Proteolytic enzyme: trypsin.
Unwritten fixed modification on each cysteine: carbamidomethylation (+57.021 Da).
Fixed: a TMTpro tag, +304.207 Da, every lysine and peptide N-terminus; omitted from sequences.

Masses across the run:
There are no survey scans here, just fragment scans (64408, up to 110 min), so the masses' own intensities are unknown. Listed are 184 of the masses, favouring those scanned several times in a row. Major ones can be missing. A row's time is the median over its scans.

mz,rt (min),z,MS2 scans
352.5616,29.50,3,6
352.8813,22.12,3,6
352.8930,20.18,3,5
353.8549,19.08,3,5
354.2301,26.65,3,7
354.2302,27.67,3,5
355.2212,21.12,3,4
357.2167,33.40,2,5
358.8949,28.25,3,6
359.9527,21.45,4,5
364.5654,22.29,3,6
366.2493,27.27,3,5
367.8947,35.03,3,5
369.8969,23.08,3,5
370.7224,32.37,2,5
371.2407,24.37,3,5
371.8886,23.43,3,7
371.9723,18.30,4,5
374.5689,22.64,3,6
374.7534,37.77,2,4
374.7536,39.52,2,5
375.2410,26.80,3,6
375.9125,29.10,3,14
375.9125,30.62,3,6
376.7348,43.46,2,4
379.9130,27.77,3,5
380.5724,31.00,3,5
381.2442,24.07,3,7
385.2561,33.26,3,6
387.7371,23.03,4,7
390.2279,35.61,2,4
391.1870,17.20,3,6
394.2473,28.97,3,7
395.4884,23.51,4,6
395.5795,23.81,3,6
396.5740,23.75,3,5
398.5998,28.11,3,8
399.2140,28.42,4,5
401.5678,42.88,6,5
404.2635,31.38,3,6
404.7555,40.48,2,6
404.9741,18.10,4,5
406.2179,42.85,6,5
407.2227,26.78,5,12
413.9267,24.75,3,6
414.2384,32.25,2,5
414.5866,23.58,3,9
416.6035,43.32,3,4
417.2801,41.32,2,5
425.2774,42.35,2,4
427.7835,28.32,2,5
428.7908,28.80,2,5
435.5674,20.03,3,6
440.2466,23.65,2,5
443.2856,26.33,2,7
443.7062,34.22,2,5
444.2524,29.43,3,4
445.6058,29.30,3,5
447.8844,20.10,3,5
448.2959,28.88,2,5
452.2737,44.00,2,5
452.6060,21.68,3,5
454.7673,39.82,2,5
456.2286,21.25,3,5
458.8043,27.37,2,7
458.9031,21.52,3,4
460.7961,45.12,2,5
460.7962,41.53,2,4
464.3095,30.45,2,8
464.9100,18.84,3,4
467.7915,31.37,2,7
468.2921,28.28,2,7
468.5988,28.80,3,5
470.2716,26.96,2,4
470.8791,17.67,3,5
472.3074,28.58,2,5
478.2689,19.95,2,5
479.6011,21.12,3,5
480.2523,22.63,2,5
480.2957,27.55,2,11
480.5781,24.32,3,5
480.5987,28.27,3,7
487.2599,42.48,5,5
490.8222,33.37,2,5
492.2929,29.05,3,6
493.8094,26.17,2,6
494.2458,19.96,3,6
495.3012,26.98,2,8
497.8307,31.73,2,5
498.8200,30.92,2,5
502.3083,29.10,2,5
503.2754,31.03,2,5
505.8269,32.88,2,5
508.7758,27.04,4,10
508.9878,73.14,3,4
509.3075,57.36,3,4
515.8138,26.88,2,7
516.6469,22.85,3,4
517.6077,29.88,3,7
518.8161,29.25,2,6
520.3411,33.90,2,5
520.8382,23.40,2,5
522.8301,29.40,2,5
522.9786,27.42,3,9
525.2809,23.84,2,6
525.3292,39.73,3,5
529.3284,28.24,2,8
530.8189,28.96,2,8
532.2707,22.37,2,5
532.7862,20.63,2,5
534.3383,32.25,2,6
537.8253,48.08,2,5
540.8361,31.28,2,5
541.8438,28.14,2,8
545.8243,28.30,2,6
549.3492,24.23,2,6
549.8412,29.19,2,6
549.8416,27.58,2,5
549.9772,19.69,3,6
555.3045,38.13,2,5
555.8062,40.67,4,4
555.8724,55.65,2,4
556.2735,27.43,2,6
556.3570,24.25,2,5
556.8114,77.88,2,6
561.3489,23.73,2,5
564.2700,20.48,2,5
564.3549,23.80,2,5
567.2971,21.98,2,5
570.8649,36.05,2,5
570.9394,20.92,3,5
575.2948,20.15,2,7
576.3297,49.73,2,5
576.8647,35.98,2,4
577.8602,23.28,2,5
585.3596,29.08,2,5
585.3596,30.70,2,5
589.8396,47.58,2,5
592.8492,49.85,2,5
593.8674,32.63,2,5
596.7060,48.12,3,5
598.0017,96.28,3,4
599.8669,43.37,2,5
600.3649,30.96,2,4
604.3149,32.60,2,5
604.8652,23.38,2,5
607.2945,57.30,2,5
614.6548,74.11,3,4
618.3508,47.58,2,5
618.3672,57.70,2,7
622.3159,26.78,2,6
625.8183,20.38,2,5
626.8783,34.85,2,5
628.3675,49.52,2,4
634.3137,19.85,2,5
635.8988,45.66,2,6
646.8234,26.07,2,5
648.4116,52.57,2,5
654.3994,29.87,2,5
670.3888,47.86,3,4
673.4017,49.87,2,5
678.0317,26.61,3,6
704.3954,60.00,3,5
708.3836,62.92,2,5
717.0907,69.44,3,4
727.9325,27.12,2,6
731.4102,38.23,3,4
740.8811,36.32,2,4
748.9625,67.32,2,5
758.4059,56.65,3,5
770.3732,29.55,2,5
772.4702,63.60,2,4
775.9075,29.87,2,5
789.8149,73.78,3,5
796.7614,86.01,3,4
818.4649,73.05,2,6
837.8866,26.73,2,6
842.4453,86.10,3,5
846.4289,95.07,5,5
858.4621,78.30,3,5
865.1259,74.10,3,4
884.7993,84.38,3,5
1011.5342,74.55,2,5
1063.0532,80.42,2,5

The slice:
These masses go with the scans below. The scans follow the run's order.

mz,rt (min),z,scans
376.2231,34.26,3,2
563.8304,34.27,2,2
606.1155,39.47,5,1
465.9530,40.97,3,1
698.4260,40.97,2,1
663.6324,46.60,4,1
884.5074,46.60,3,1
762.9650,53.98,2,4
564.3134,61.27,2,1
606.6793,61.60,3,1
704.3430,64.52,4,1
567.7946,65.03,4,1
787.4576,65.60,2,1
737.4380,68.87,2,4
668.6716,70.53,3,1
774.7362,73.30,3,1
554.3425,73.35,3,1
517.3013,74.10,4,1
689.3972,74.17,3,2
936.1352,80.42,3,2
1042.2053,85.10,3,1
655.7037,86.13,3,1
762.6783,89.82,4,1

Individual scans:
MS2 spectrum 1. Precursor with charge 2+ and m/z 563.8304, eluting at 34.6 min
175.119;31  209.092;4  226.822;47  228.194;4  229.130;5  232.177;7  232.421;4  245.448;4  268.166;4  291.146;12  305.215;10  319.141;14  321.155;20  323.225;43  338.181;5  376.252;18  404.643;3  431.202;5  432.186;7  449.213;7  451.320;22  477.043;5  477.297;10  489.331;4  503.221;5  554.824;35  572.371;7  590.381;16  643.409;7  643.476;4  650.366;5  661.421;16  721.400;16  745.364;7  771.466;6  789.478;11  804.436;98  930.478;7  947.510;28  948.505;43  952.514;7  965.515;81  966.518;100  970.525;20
Likeliest peptide: TALAQYR
Confidence: 99%
Fragment ions: 175.12 [y1], 305.22 [intact tag], 321.16 [y2-NH3], 338.18 [y2], 449.21 [y3-NH3], 477.30 [b2], 554.82 [parent-H2O^2+], 572.37 [b3-H2O], 590.38 [b3], 643.41 [b4-H2O], 650.37 [y5], 661.42 [b4], 721.40 [y6], 771.47 [b5-H2O], 789.48 [b5]

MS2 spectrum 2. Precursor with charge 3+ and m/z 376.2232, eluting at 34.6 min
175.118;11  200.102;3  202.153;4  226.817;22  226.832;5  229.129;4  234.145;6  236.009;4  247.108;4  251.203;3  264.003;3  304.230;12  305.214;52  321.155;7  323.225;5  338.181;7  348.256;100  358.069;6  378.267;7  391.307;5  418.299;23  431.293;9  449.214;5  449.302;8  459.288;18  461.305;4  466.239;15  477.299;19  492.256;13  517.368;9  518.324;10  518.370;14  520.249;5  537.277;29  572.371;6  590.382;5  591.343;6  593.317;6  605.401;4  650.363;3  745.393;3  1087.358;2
Same neutral mass as scan 1, at another charge and at about the same time. Shared peaks include that scan's b2, b3, y1, y2 and y5.
Likeliest peptide: TALAQYR
Confidence: 99%
Fragment ions: 175.12 [y1], 305.21 [intact tag], 321.16 [y2-NH3], 338.18 [y2], 378.27 [a1], 449.21 [y3-NH3], 449.30 [a2], 459.29 [b2-H2O], 466.24 [y3], 477.30 [b2], 520.25 [y4-NH3], 537.28 [y4], 572.37 [b3-H2O], 590.38 [b3], 650.36 [y5]

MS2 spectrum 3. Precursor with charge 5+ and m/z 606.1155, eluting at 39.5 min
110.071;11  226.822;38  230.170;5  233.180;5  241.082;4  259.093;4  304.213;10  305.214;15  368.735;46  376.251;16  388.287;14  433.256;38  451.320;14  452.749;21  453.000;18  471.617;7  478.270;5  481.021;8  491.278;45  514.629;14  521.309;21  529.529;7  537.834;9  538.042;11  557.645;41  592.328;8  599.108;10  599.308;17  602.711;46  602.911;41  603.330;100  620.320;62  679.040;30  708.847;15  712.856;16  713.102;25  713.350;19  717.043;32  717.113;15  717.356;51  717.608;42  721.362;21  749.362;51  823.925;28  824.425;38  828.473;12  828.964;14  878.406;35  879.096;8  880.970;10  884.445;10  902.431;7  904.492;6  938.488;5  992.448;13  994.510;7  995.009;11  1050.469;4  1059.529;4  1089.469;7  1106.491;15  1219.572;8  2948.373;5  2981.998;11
Likeliest peptide: ADEEENNLHEEKDEERK
Confidence: 99%
Fragment ions: 110.07 [imm(H)], 241.08 [EE-H2O internal], 259.09 [EE internal], 304.21 [y2^2+], 305.21 [intact tag], 368.74 [y3^2+], 376.25 [b1], 433.26 [y4^2+], 451.32 [y1], 471.62 [y6^3+], 491.28 [b2], 514.63 [y7^3+], 557.65 [y8^3+], 592.33 [a3], 602.71 [parent-NH3^5+], 602.91 [parent-NH3^5+ isotope], 603.33 [y9^3+], 620.32 [b3], 679.04 [y11^3+], 749.36 [b4], 878.41 [b5], 884.45 [y16^3+], 904.49 [y9^2+], 992.45 [b6], 1089.47 [b7-NH3], 1106.49 [b7], 1219.57 [b8]

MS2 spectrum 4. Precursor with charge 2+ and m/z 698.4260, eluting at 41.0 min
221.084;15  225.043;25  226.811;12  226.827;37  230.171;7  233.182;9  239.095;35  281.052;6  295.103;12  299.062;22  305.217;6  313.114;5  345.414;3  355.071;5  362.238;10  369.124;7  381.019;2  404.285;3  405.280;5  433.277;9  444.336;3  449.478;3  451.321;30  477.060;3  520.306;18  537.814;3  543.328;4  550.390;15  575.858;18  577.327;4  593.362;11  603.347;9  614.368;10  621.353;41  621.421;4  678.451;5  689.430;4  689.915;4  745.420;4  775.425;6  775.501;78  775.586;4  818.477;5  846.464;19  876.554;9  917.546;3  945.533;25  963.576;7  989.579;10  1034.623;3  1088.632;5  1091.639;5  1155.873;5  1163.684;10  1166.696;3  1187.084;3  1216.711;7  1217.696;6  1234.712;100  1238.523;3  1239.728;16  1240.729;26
Likeliest peptide: GASTPGAVK
Confidence: 99%
Fragment ions: 305.22 [intact tag], 362.24 [b1], 405.28 [a2], 433.28 [b2], 451.32 [y1], 520.31 [b3], 550.39 [y2], 593.36 [a4], 603.35 [b4-H2O], 621.35 [b4], 621.42 [y3], 678.45 [y4], 689.43 [parent-H2O^2+], 689.92 [parent-NH3^2+], 775.43 [b6], 775.50 [y5], 846.46 [b7], 876.55 [y6], 945.53 [b8], 963.58 [y7], 1034.62 [y8]

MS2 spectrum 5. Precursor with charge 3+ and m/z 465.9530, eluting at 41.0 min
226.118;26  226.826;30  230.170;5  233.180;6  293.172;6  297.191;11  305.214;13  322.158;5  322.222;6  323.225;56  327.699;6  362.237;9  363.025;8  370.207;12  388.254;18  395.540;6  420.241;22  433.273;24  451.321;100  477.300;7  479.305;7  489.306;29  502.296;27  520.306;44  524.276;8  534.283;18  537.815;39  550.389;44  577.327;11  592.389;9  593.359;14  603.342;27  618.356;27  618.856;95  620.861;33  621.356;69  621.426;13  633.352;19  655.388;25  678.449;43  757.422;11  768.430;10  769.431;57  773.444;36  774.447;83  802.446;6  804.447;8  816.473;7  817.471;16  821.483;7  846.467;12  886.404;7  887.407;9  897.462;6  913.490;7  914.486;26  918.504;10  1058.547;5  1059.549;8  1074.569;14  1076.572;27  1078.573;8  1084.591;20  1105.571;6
Same neutral mass as scan 4, at another charge and at about the same time. The peaks in common include scan 4's b2, b3, b4, b7, y1, y2, y3 and y4.
Likeliest peptide: GASTPGAVK
Confidence: 99%
Fragment ions: 226.12 [PGA internal], 305.21 [intact tag], 362.24 [b1], 388.25 [y5^2+], 433.27 [b2], 451.32 [y1], 502.30 [b3-H2O], 520.31 [b3], 550.39 [y2], 593.36 [a4], 603.34 [b4-H2O], 621.36 [b4], 621.43 [y3], 678.45 [y4], 757.42 [b6-H2O], 846.47 [b7]

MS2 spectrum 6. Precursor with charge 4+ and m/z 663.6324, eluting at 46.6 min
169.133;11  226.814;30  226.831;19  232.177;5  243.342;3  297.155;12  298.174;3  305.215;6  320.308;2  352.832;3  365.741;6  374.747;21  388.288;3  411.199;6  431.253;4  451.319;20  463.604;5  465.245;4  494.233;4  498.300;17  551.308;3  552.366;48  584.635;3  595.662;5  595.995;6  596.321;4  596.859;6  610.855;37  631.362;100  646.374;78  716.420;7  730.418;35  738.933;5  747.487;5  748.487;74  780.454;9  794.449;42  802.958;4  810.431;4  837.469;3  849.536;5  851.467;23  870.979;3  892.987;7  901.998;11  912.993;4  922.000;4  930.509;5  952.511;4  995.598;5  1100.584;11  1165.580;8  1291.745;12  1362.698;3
Likeliest peptide: APRPAPTPQAPAQNTTPVTK
Confidence: 99%
Fragment ions: 297.16 [PQA internal], 298.17 [TPV internal], 305.22 [intact tag], 365.74 [y4-H2O^2+], 374.75 [y4^2+], 411.20 [PAQN internal], 451.32 [y1], 465.25 [PQAPA internal], 498.30 [b7^2+], 552.37 [y2], 610.86 [b9^2+], 646.37 [b10^2+], 730.42 [b12^2+], 748.49 [y4], 794.45 [b13^2+], 849.54 [y5], 851.47 [b14^2+], 870.98 [y14-NH3^2+], 892.99 [b15-H2O^2+], 902.00 [b15^2+], 952.51 [b16^2+], 995.60 [b7], 1291.75 [b10]

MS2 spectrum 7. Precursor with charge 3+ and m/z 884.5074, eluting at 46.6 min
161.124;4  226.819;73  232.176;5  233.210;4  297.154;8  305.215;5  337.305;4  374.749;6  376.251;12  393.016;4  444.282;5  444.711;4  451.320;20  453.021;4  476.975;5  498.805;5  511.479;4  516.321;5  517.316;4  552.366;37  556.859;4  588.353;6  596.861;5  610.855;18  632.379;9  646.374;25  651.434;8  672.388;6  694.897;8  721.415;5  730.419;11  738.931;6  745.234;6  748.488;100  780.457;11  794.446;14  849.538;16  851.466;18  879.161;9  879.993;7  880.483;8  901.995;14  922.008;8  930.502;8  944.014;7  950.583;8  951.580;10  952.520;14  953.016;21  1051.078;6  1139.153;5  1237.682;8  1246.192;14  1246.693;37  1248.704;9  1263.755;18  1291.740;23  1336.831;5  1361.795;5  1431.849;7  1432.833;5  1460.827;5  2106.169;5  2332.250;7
The same neutral mass as scan 6, at another charge and at about the same time. The peaks in common include scan 6's b14^2+, b15^2+, b16^2+, y1, y2, y4, y4^2+ and y5.
Likeliest peptide: APRPAPTPQAPAQNTTPVTK
Confidence: 99%
Fragment ions: 297.15 [PQA internal], 305.22 [intact tag], 374.75 [y4^2+], 376.25 [b1], 451.32 [y1], 552.37 [y2], 610.86 [b9^2+], 646.37 [b10^2+], 651.43 [y3], 694.90 [b11^2+], 721.42 [b12-H2O^2+], 730.42 [b12^2+], 748.49 [y4], 794.45 [b13^2+], 849.54 [y5], 851.47 [b14^2+], 902.00 [b15^2+], 950.58 [y6], 952.52 [b16^2+], 953.02 [b16^2+ isotope], 1246.69 [y9-NH3], 1263.76 [a10], 1291.74 [b10]

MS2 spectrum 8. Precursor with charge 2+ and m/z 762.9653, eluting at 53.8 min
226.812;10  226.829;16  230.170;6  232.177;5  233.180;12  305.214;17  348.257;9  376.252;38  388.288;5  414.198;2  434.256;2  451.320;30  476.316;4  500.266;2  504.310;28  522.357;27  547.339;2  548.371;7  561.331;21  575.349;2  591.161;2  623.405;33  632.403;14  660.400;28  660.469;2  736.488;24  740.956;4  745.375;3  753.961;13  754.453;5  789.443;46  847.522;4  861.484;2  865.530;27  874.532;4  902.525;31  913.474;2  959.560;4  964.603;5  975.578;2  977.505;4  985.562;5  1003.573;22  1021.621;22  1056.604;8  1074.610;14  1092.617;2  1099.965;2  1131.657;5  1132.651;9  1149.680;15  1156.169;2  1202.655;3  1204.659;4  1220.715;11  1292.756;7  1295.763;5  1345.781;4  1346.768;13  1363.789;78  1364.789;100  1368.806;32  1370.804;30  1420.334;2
Likeliest peptide: AQGVQ[Deamidated]LTAK
Confidence: 99%
Fragment ions: 305.21 [intact tag], 348.26 [a1], 376.25 [b1], 414.20 [QGVQ[Deamidated] internal], 451.32 [y1], 476.32 [a2], 504.31 [b2], 522.36 [y2], 561.33 [b3], 575.35 [y8^2+], 623.41 [y3], 632.40 [a4], 660.40 [b4], 736.49 [y4], 753.96 [parent-H2O^2+], 754.45 [parent-NH3^2+], 789.44 [b5], 847.52 [y5-H2O], 865.53 [y5], 874.53 [a6], 902.53 [b6], 964.60 [y6], 975.58 [a7], 985.56 [b7-H2O], 1003.57 [b7], 1021.62 [y7], 1056.60 [b8-H2O], 1074.61 [b8], 1132.65 [y8-NH3], 1149.68 [y8]

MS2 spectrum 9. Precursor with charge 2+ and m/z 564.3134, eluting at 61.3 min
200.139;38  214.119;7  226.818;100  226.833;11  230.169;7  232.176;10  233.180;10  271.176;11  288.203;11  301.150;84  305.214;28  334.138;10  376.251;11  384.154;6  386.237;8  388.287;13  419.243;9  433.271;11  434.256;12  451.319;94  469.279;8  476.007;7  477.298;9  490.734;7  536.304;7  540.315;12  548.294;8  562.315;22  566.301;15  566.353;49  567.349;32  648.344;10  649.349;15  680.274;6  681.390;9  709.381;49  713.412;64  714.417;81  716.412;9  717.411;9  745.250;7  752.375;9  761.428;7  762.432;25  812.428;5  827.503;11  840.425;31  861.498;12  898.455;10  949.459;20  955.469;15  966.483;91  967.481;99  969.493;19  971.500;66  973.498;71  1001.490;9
Likeliest peptide: AGEFMIR
Confidence: 90%
Fragment ions: 271.18 [y2-NH3], 288.20 [y2], 305.21 [intact tag], 376.25 [b1], 419.24 [y3], 433.27 [b2], 562.32 [b3], 681.39 [a4], 709.38 [b4], 752.38 [y6], 812.43 [a5], 840.43 [b5]

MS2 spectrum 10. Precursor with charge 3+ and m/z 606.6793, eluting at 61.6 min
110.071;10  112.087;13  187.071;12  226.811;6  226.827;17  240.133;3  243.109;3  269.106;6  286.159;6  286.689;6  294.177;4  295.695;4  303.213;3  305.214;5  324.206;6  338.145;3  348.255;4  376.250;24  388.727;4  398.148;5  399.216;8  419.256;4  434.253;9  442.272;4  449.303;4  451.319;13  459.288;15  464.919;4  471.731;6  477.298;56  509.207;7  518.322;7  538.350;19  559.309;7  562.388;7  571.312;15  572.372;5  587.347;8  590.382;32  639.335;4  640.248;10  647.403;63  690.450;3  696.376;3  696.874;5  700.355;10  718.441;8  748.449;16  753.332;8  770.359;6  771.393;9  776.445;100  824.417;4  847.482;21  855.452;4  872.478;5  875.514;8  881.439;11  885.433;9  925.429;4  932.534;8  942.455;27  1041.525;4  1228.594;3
Likeliest peptide: NVSIEVGNYSK
Confidence: 90%
Fragment ions: 305.21 [intact tag], 419.26 [b1], 451.32 [y1], 518.32 [b2], 538.35 [y2], 587.35 [b3-H2O], 690.45 [a4], 718.44 [b4], 847.48 [b5], 855.45 [y5-NH3], 872.48 [y5]

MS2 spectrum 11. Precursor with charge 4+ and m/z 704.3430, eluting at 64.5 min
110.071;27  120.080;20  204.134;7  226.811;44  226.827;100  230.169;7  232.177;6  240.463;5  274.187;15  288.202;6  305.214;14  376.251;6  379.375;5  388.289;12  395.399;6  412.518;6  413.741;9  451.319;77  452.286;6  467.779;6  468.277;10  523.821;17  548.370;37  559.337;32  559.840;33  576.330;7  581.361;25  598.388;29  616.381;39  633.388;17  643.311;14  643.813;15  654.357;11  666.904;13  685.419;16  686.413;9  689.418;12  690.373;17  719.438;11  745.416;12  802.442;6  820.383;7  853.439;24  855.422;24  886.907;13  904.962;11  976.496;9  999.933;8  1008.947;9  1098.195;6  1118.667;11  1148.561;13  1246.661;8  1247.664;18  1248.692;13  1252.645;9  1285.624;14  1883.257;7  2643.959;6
Likeliest peptide: YLYSMGEHPSTSDQDNSFK
Confidence: 90%
Fragment ions: 110.07 [imm(H)], 120.08 [imm(F)], 305.21 [intact tag], 451.32 [y1], 468.28 [b1], 581.36 [b2], 598.39 [y2], 643.31 [b8^2+], 643.81 [b8^2+ isotope], 685.42 [y3], 820.38 [b12-H2O^2+], 886.91 [b13^2+], 999.93 [b15-NH3^2+], 1148.56 [b7], 1285.62 [b8]

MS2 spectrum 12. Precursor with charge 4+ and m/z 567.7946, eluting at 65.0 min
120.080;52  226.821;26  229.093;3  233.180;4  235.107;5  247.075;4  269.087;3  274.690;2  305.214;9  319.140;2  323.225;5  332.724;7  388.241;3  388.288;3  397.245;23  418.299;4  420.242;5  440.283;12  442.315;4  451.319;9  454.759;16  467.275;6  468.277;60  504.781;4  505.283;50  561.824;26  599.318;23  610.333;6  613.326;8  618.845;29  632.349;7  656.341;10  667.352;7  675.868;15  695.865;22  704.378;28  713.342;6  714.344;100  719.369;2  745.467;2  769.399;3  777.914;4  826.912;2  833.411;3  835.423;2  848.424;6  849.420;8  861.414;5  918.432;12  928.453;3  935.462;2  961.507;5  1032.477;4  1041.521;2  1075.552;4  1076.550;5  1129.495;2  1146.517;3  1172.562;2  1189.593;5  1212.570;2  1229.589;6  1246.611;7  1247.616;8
Likeliest peptide: YMDFGNNLTDEGKR
Confidence: 99%
Fragment ions: 120.08 [imm(F)], 229.09 [NN internal], 247.08 [MD internal], 305.21 [intact tag], 319.14 [FGN internal], 332.72 [y3^2+], 388.24 [y4-H2O^2+], 397.25 [y4^2+], 440.28 [a1], 454.76 [y5^2+], 468.28 [b1], 505.28 [y6^2+], 561.82 [y7^2+], 599.32 [b2], 610.33 [y8-NH3^2+], 618.85 [y8^2+], 667.35 [y9-NH3^2+], 675.87 [y9^2+], 695.87 [y10-NH3^2+], 704.38 [y10^2+], 714.34 [b3], 769.40 [y11-NH3^2+], 777.91 [y11^2+], 826.91 [y12-NH3^2+], 835.42 [y12^2+], 861.41 [b4], 918.43 [b5], 1032.48 [b6], 1129.50 [b7-NH3], 1146.52 [b7]

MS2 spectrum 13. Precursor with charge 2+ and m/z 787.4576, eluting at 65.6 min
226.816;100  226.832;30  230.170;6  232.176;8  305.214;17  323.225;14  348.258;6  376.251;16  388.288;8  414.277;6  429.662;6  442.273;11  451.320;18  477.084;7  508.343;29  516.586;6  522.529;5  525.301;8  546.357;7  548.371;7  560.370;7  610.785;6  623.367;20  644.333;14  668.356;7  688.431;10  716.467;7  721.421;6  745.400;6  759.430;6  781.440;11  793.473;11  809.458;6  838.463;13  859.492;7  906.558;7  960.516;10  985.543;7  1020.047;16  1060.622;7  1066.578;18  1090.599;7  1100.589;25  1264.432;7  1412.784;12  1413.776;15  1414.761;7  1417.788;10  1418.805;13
Likeliest peptide: AEYLGLN[Deamidated]GK
Confidence: 99%
Fragment ions: 305.21 [intact tag], 348.26 [a1], 376.25 [b1], 451.32 [y1], 508.34 [y2], 623.37 [y3], 668.36 [b3], 781.44 [b4], 793.47 [y5], 838.46 [b5], 906.56 [y6], 1066.58 [b7]

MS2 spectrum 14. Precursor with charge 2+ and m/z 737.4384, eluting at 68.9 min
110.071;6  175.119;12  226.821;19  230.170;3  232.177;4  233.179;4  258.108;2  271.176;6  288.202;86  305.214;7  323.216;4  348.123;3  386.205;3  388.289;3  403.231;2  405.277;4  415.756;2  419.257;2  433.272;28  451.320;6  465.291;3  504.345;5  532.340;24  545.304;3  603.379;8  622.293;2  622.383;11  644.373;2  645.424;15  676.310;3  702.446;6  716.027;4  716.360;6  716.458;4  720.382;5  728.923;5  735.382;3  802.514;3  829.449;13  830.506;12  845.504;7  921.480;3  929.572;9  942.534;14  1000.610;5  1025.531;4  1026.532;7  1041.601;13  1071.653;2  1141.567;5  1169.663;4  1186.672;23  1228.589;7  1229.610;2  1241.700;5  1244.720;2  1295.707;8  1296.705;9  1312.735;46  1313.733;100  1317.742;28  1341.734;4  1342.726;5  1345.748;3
Likeliest peptide: QVIGQVAADLR
Confidence: 99%
Fragment ions: 175.12 [y1], 258.11 [AAD internal], 271.18 [y2-NH3], 288.20 [y2], 305.21 [intact tag], 386.21 [y3-NH3], 403.23 [y3], 405.28 [a1], 433.27 [b1], 504.35 [a2], 532.34 [b2], 545.30 [y5], 644.37 [y6], 645.42 [b3], 702.45 [b4], 728.92 [parent-NH3^2+], 802.51 [a5], 829.45 [y8], 830.51 [b5], 929.57 [b6], 942.53 [y9], 1000.61 [b7], 1041.60 [y10], 1071.65 [b8], 1186.67 [b9]

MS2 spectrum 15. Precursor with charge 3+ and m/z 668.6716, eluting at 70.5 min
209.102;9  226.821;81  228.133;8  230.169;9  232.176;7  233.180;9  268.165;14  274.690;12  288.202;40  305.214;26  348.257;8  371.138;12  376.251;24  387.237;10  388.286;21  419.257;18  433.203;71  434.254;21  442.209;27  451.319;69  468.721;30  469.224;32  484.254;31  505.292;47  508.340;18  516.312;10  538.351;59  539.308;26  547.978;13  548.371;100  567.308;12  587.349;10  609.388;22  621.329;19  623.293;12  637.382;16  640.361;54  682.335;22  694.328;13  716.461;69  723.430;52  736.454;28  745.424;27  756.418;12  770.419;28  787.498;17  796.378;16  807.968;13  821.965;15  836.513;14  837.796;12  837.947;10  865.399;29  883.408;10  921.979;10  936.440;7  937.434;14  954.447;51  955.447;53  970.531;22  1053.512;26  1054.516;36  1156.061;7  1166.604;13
Likeliest peptide: no peptide assigned
Part of the spectrum fits: FDDNSAVLINASK, 3+, precursor 668.04. Ions: 451.32 [y1], 538.35 [y2], 567.31 [b2], 609.39 [y3], 682.34 [b3], 723.43 [y4], 796.38 [b4], 836.51 [y5], 883.41 [b5], 954.45 [b6], 1053.51 [b7], 1166.60 [b8]

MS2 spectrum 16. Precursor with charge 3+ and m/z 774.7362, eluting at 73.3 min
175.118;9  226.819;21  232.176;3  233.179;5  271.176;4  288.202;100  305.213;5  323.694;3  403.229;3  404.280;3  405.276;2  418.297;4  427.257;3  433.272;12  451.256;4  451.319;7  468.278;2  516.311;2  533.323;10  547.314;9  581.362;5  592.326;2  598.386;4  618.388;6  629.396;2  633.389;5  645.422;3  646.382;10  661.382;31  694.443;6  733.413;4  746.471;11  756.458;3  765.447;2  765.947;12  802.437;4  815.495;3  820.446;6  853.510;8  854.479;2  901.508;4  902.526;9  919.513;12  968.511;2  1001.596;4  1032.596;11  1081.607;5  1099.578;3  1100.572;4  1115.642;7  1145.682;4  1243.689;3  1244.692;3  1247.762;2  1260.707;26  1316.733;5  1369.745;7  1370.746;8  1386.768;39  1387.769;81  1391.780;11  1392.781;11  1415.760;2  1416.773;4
Likeliest peptide: YLLCNADEGEPGTFK
Confidence: 90%
Fragment ions: 305.21 [intact tag], 427.26 [y5^2+], 451.32 [y1], 468.28 [b1], 581.36 [b2], 598.39 [y2], 694.44 [b3], 756.46 [y4], 853.51 [y5], 854.48 [b4], 968.51 [b5]
Looks chimeric with: QNVSSVIIDLR, 2+, precursor 774.46. Ions: 175.12 [y1], 288.20 [y2], 403.23 [y3], 516.31 [y4], 547.31 [b2], 629.40 [y5], 646.38 [b3], 733.41 [b4], 815.50 [y7], 820.45 [b5], 902.53 [y8], 919.51 [b6], 1001.60 [y9], 1032.60 [b7], 1115.64 [y10], 1145.68 [b8], 1260.71 [b9]

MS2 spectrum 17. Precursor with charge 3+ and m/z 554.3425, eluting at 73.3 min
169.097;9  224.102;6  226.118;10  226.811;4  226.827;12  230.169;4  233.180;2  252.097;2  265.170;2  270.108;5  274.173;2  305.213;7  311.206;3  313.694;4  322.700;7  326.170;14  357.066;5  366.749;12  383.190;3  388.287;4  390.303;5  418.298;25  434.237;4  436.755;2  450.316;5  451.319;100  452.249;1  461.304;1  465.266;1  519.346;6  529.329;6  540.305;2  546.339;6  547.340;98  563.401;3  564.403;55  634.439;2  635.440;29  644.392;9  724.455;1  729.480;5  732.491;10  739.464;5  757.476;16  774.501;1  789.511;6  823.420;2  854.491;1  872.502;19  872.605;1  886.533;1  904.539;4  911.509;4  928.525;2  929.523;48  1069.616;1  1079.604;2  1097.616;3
Likeliest peptide: LEPLDGPALK
Confidence: 75%
Other contenders: LEPLDGPAIK - 20%
Leucine and isoleucine cannot be told apart here.
Fragment ions (first sequence): 169.10 [PA internal], 226.12 [GPA internal], 270.11 [DGP internal], 305.21 [intact tag], 326.17 [PLD internal], 366.75 [y4^2+], 383.19 [PLDG internal], 390.30 [a1], 418.30 [b1], 451.32 [y1], 519.35 [a2], 529.33 [b2-H2O], 547.34 [b2], 564.40 [y2], 635.44 [y3], 644.39 [b3], 729.48 [a4], 732.49 [y4], 739.46 [b4-H2O], 757.48 [b4], 789.51 [y5], 854.49 [b5-H2O], 872.50 [b5], 886.53 [y6-H2O], 904.54 [y6], 911.51 [b6-H2O], 929.52 [b6], 1069.62 [a8], 1079.60 [b8-H2O], 1097.62 [b8]

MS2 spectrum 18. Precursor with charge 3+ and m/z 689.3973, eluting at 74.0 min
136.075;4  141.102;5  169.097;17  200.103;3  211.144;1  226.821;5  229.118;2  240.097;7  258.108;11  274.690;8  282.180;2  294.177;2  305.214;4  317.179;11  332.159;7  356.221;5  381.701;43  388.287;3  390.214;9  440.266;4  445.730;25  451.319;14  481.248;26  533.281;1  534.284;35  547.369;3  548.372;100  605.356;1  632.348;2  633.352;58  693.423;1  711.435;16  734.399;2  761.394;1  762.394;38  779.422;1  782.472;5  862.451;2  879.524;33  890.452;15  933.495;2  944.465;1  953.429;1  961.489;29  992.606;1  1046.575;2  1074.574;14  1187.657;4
Likeliest peptide: GGDVEQALLPAYPK
Confidence: 99%
Fragment ions: 136.08 [imm(Y)], 141.10 [PA-CO internal], 169.10 [PA internal], 200.10 [QA internal], 211.14 [LP internal], 229.12 [VE internal], 240.10 [EQ-H2O internal], 258.11 [EQ internal], 274.69 [y2^2+], 282.18 [LPA internal], 305.21 [intact tag], 332.16 [PAY internal], 356.22 [y3^2+], 440.27 [y5^2+], 451.32 [y1], 534.28 [b3], 548.37 [y2], 605.36 [a4], 633.35 [b4], 693.42 [y3-H2O], 711.44 [y3], 734.40 [a5], 762.39 [b5], 782.47 [y4], 879.52 [y5], 890.45 [b6], 933.50 [a7], 944.47 [b7-NH3], 961.49 [b7], 992.61 [y6], 1046.58 [a8], 1074.57 [b8], 1187.66 [b9]

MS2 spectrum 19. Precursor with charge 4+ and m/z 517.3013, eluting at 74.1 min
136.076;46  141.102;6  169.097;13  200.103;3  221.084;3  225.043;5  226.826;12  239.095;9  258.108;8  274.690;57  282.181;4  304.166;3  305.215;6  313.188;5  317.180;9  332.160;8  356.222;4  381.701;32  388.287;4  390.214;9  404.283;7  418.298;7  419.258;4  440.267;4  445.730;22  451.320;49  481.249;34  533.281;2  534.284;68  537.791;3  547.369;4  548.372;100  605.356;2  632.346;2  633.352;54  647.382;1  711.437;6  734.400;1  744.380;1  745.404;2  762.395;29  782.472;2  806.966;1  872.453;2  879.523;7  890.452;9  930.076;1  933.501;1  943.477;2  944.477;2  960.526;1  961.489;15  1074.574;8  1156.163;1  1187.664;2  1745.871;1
The same neutral mass as scan 18, in a different charge state and at about the same time. The peaks in common include that scan's y1, y2, y2^2+, y3, y3^2+, y4, y5 and y5^2+.
Likeliest peptide: GGDVEQALLPAYPK
Confidence: 99%
Fragment ions: 136.08 [imm(Y)], 141.10 [PA-CO internal], 169.10 [PA internal], 200.10 [QA internal], 258.11 [EQ internal], 274.69 [y2^2+], 282.18 [LPA internal], 305.22 [intact tag], 313.19 [QAL internal], 332.16 [PAY internal], 356.22 [y3^2+], 419.26 [b2], 440.27 [y5^2+], 451.32 [y1], 534.28 [b3], 548.37 [y2], 605.36 [a4], 633.35 [b4], 711.44 [y3], 734.40 [a5], 744.38 [b5-H2O], 762.40 [b5], 782.47 [y4], 879.52 [y5], 890.45 [b6], 933.50 [a7], 943.48 [b7-H2O], 961.49 [b7], 1074.57 [b8], 1187.66 [b9]

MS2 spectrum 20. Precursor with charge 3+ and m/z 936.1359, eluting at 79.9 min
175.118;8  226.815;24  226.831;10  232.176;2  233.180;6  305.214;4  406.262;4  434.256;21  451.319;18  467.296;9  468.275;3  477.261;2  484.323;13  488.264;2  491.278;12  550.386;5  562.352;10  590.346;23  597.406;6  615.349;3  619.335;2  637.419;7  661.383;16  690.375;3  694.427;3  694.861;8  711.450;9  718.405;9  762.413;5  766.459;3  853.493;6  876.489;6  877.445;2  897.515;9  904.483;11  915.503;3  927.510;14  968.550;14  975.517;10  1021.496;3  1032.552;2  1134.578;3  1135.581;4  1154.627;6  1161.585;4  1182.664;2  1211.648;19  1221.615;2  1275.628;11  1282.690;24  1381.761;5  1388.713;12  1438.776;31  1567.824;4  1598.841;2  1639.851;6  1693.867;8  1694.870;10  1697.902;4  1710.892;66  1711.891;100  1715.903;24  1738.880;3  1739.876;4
Likeliest peptide: YFFN[Deamidated]SGISSSDGDSLASESVK
Confidence: 90%
Fragment ions: 305.21 [intact tag], 451.32 [y1], 468.28 [b1], 550.39 [y2], 615.35 [b2], 637.42 [y3], 762.41 [b3], 766.46 [y4], 853.49 [y5], 877.45 [b4], 1021.50 [b6], 1134.58 [b7], 1135.58 [b7 isotope], 1221.62 [b8]

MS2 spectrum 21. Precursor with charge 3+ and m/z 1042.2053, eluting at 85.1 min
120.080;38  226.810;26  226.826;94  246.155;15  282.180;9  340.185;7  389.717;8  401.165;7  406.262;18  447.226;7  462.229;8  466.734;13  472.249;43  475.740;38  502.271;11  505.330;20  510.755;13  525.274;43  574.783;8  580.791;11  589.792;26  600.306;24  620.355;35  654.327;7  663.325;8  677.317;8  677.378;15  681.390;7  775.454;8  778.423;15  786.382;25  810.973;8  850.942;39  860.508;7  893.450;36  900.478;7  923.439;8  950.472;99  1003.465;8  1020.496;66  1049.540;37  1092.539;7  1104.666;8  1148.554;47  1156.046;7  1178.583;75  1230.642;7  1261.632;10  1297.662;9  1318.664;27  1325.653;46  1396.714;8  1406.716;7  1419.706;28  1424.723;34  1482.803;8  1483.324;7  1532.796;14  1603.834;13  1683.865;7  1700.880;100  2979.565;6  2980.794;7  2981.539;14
Likeliest peptide: TVDGTDGVEFVPALTGLGAPHWQPEAR
Confidence: 99%
Fragment ions: 120.08 [imm(F)], 246.16 [y2], 282.18 [PAL internal], 401.17 [DGVE internal], 406.26 [b1], 462.23 [y7^2+], 472.25 [y4], 505.33 [b2], 510.76 [y8^2+], 574.78 [y10^2+], 600.31 [y5], 620.36 [b3], 677.38 [b4], 778.42 [b5], 786.38 [y6], 850.94 [y16^2+], 893.45 [b6], 900.48 [y17^2+], 923.44 [y7], 950.47 [b7], 1003.47 [y8-NH3], 1020.50 [y8], 1049.54 [b8], 1148.55 [y10], 1178.58 [b9], 1261.63 [y11], 1297.66 [a10], 1318.66 [y12], 1325.65 [b10], 1396.71 [a11], 1406.72 [b11-H2O], 1419.71 [y13], 1424.72 [b11], 1532.80 [y14], 1603.83 [y15], 1683.87 [y16-NH3], 1700.88 [y16]

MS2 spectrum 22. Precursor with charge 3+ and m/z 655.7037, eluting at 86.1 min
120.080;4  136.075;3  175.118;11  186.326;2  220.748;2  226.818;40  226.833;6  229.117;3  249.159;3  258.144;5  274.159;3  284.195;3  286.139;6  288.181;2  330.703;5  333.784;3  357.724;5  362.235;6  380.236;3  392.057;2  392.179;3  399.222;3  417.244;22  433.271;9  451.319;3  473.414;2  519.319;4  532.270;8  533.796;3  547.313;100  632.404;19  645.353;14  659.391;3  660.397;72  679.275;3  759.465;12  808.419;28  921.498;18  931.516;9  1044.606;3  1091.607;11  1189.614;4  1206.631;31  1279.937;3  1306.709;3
Likeliest peptide: GANLVN[Deamidated]GLLYIDLER
Confidence: 99%
Fragment ions: 136.08 [imm(Y)], 175.12 [y1], 229.12 [ID internal], 284.20 [GLL internal], 286.14 [N[Deamidated]GL internal], 362.24 [b1], 392.18 [YID internal], 399.22 [N[Deamidated]GLL internal], 417.24 [y3], 433.27 [b2], 519.32 [a3], 532.27 [y4], 547.31 [b3], 632.40 [a4], 645.35 [y5], 660.40 [b4], 759.47 [b5], 808.42 [y6], 921.50 [y7], 931.52 [b7], 1044.61 [b8], 1091.61 [y9], 1189.61 [y10-NH3], 1206.63 [y10]

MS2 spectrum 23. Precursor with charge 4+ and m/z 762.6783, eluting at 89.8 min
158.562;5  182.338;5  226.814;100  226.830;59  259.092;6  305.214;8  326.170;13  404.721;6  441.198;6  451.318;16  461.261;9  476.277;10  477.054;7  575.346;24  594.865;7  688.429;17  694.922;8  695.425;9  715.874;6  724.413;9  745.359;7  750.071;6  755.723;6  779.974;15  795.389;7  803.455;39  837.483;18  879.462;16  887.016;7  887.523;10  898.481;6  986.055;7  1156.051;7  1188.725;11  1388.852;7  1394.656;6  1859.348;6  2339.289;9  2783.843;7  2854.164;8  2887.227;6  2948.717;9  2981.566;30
Likeliest peptide: GNVIDPLDM[Oxidation]VDGISLPELLEKR
Confidence: 90%
Fragment ions: 305.21 [intact tag], 326.17 [IDP internal], 441.20 [DPLD internal], 476.28 [b2], 575.35 [b3], 594.87 [y7^2+], 688.43 [b4], 694.92 [y9^2+], 695.43 [y9^2+ isotope], 779.97 [y11^2+], 803.46 [b5], 837.48 [y12^2+], 887.02 [y13^2+], 887.52 [y13^2+ isotope], 1188.73 [y7]

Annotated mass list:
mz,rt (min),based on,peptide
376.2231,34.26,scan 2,TALAQYR
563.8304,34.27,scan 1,TALAQYR
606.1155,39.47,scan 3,ADEEENNLHEEKDEERK
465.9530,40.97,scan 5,GASTPGAVK
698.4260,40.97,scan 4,GASTPGAVK
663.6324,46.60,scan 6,APRPAPTPQAPAQNTTPVTK
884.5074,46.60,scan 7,APRPAPTPQAPAQNTTPVTK
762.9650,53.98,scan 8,AQGVQ[Deamidated]LTAK
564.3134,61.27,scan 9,AGEFMIR
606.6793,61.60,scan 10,NVSIEVGNYSK
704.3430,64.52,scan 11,YLYSMGEHPSTSDQDNSFK
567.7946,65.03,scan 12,YMDFGNNLTDEGKR
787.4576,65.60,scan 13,AEYLGLN[Deamidated]GK
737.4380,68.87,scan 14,QVIGQVAADLR
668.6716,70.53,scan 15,unassigned
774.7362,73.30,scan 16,YLLCNADEGEPGTFK
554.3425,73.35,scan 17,LEPLDGPALK (I or L uncertain)
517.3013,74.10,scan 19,GGDVEQALLPAYPK
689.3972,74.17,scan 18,GGDVEQALLPAYPK
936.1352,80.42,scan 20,YFFN[Deamidated]SGISSSDGDSLASESVK
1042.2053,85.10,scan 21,TVDGTDGVEFVPALTGLGAPHWQPEAR
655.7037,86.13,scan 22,GANLVN[Deamidated]GLLYIDLER
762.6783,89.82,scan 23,GNVIDPLDM[Oxidation]VDGISLPELLEKR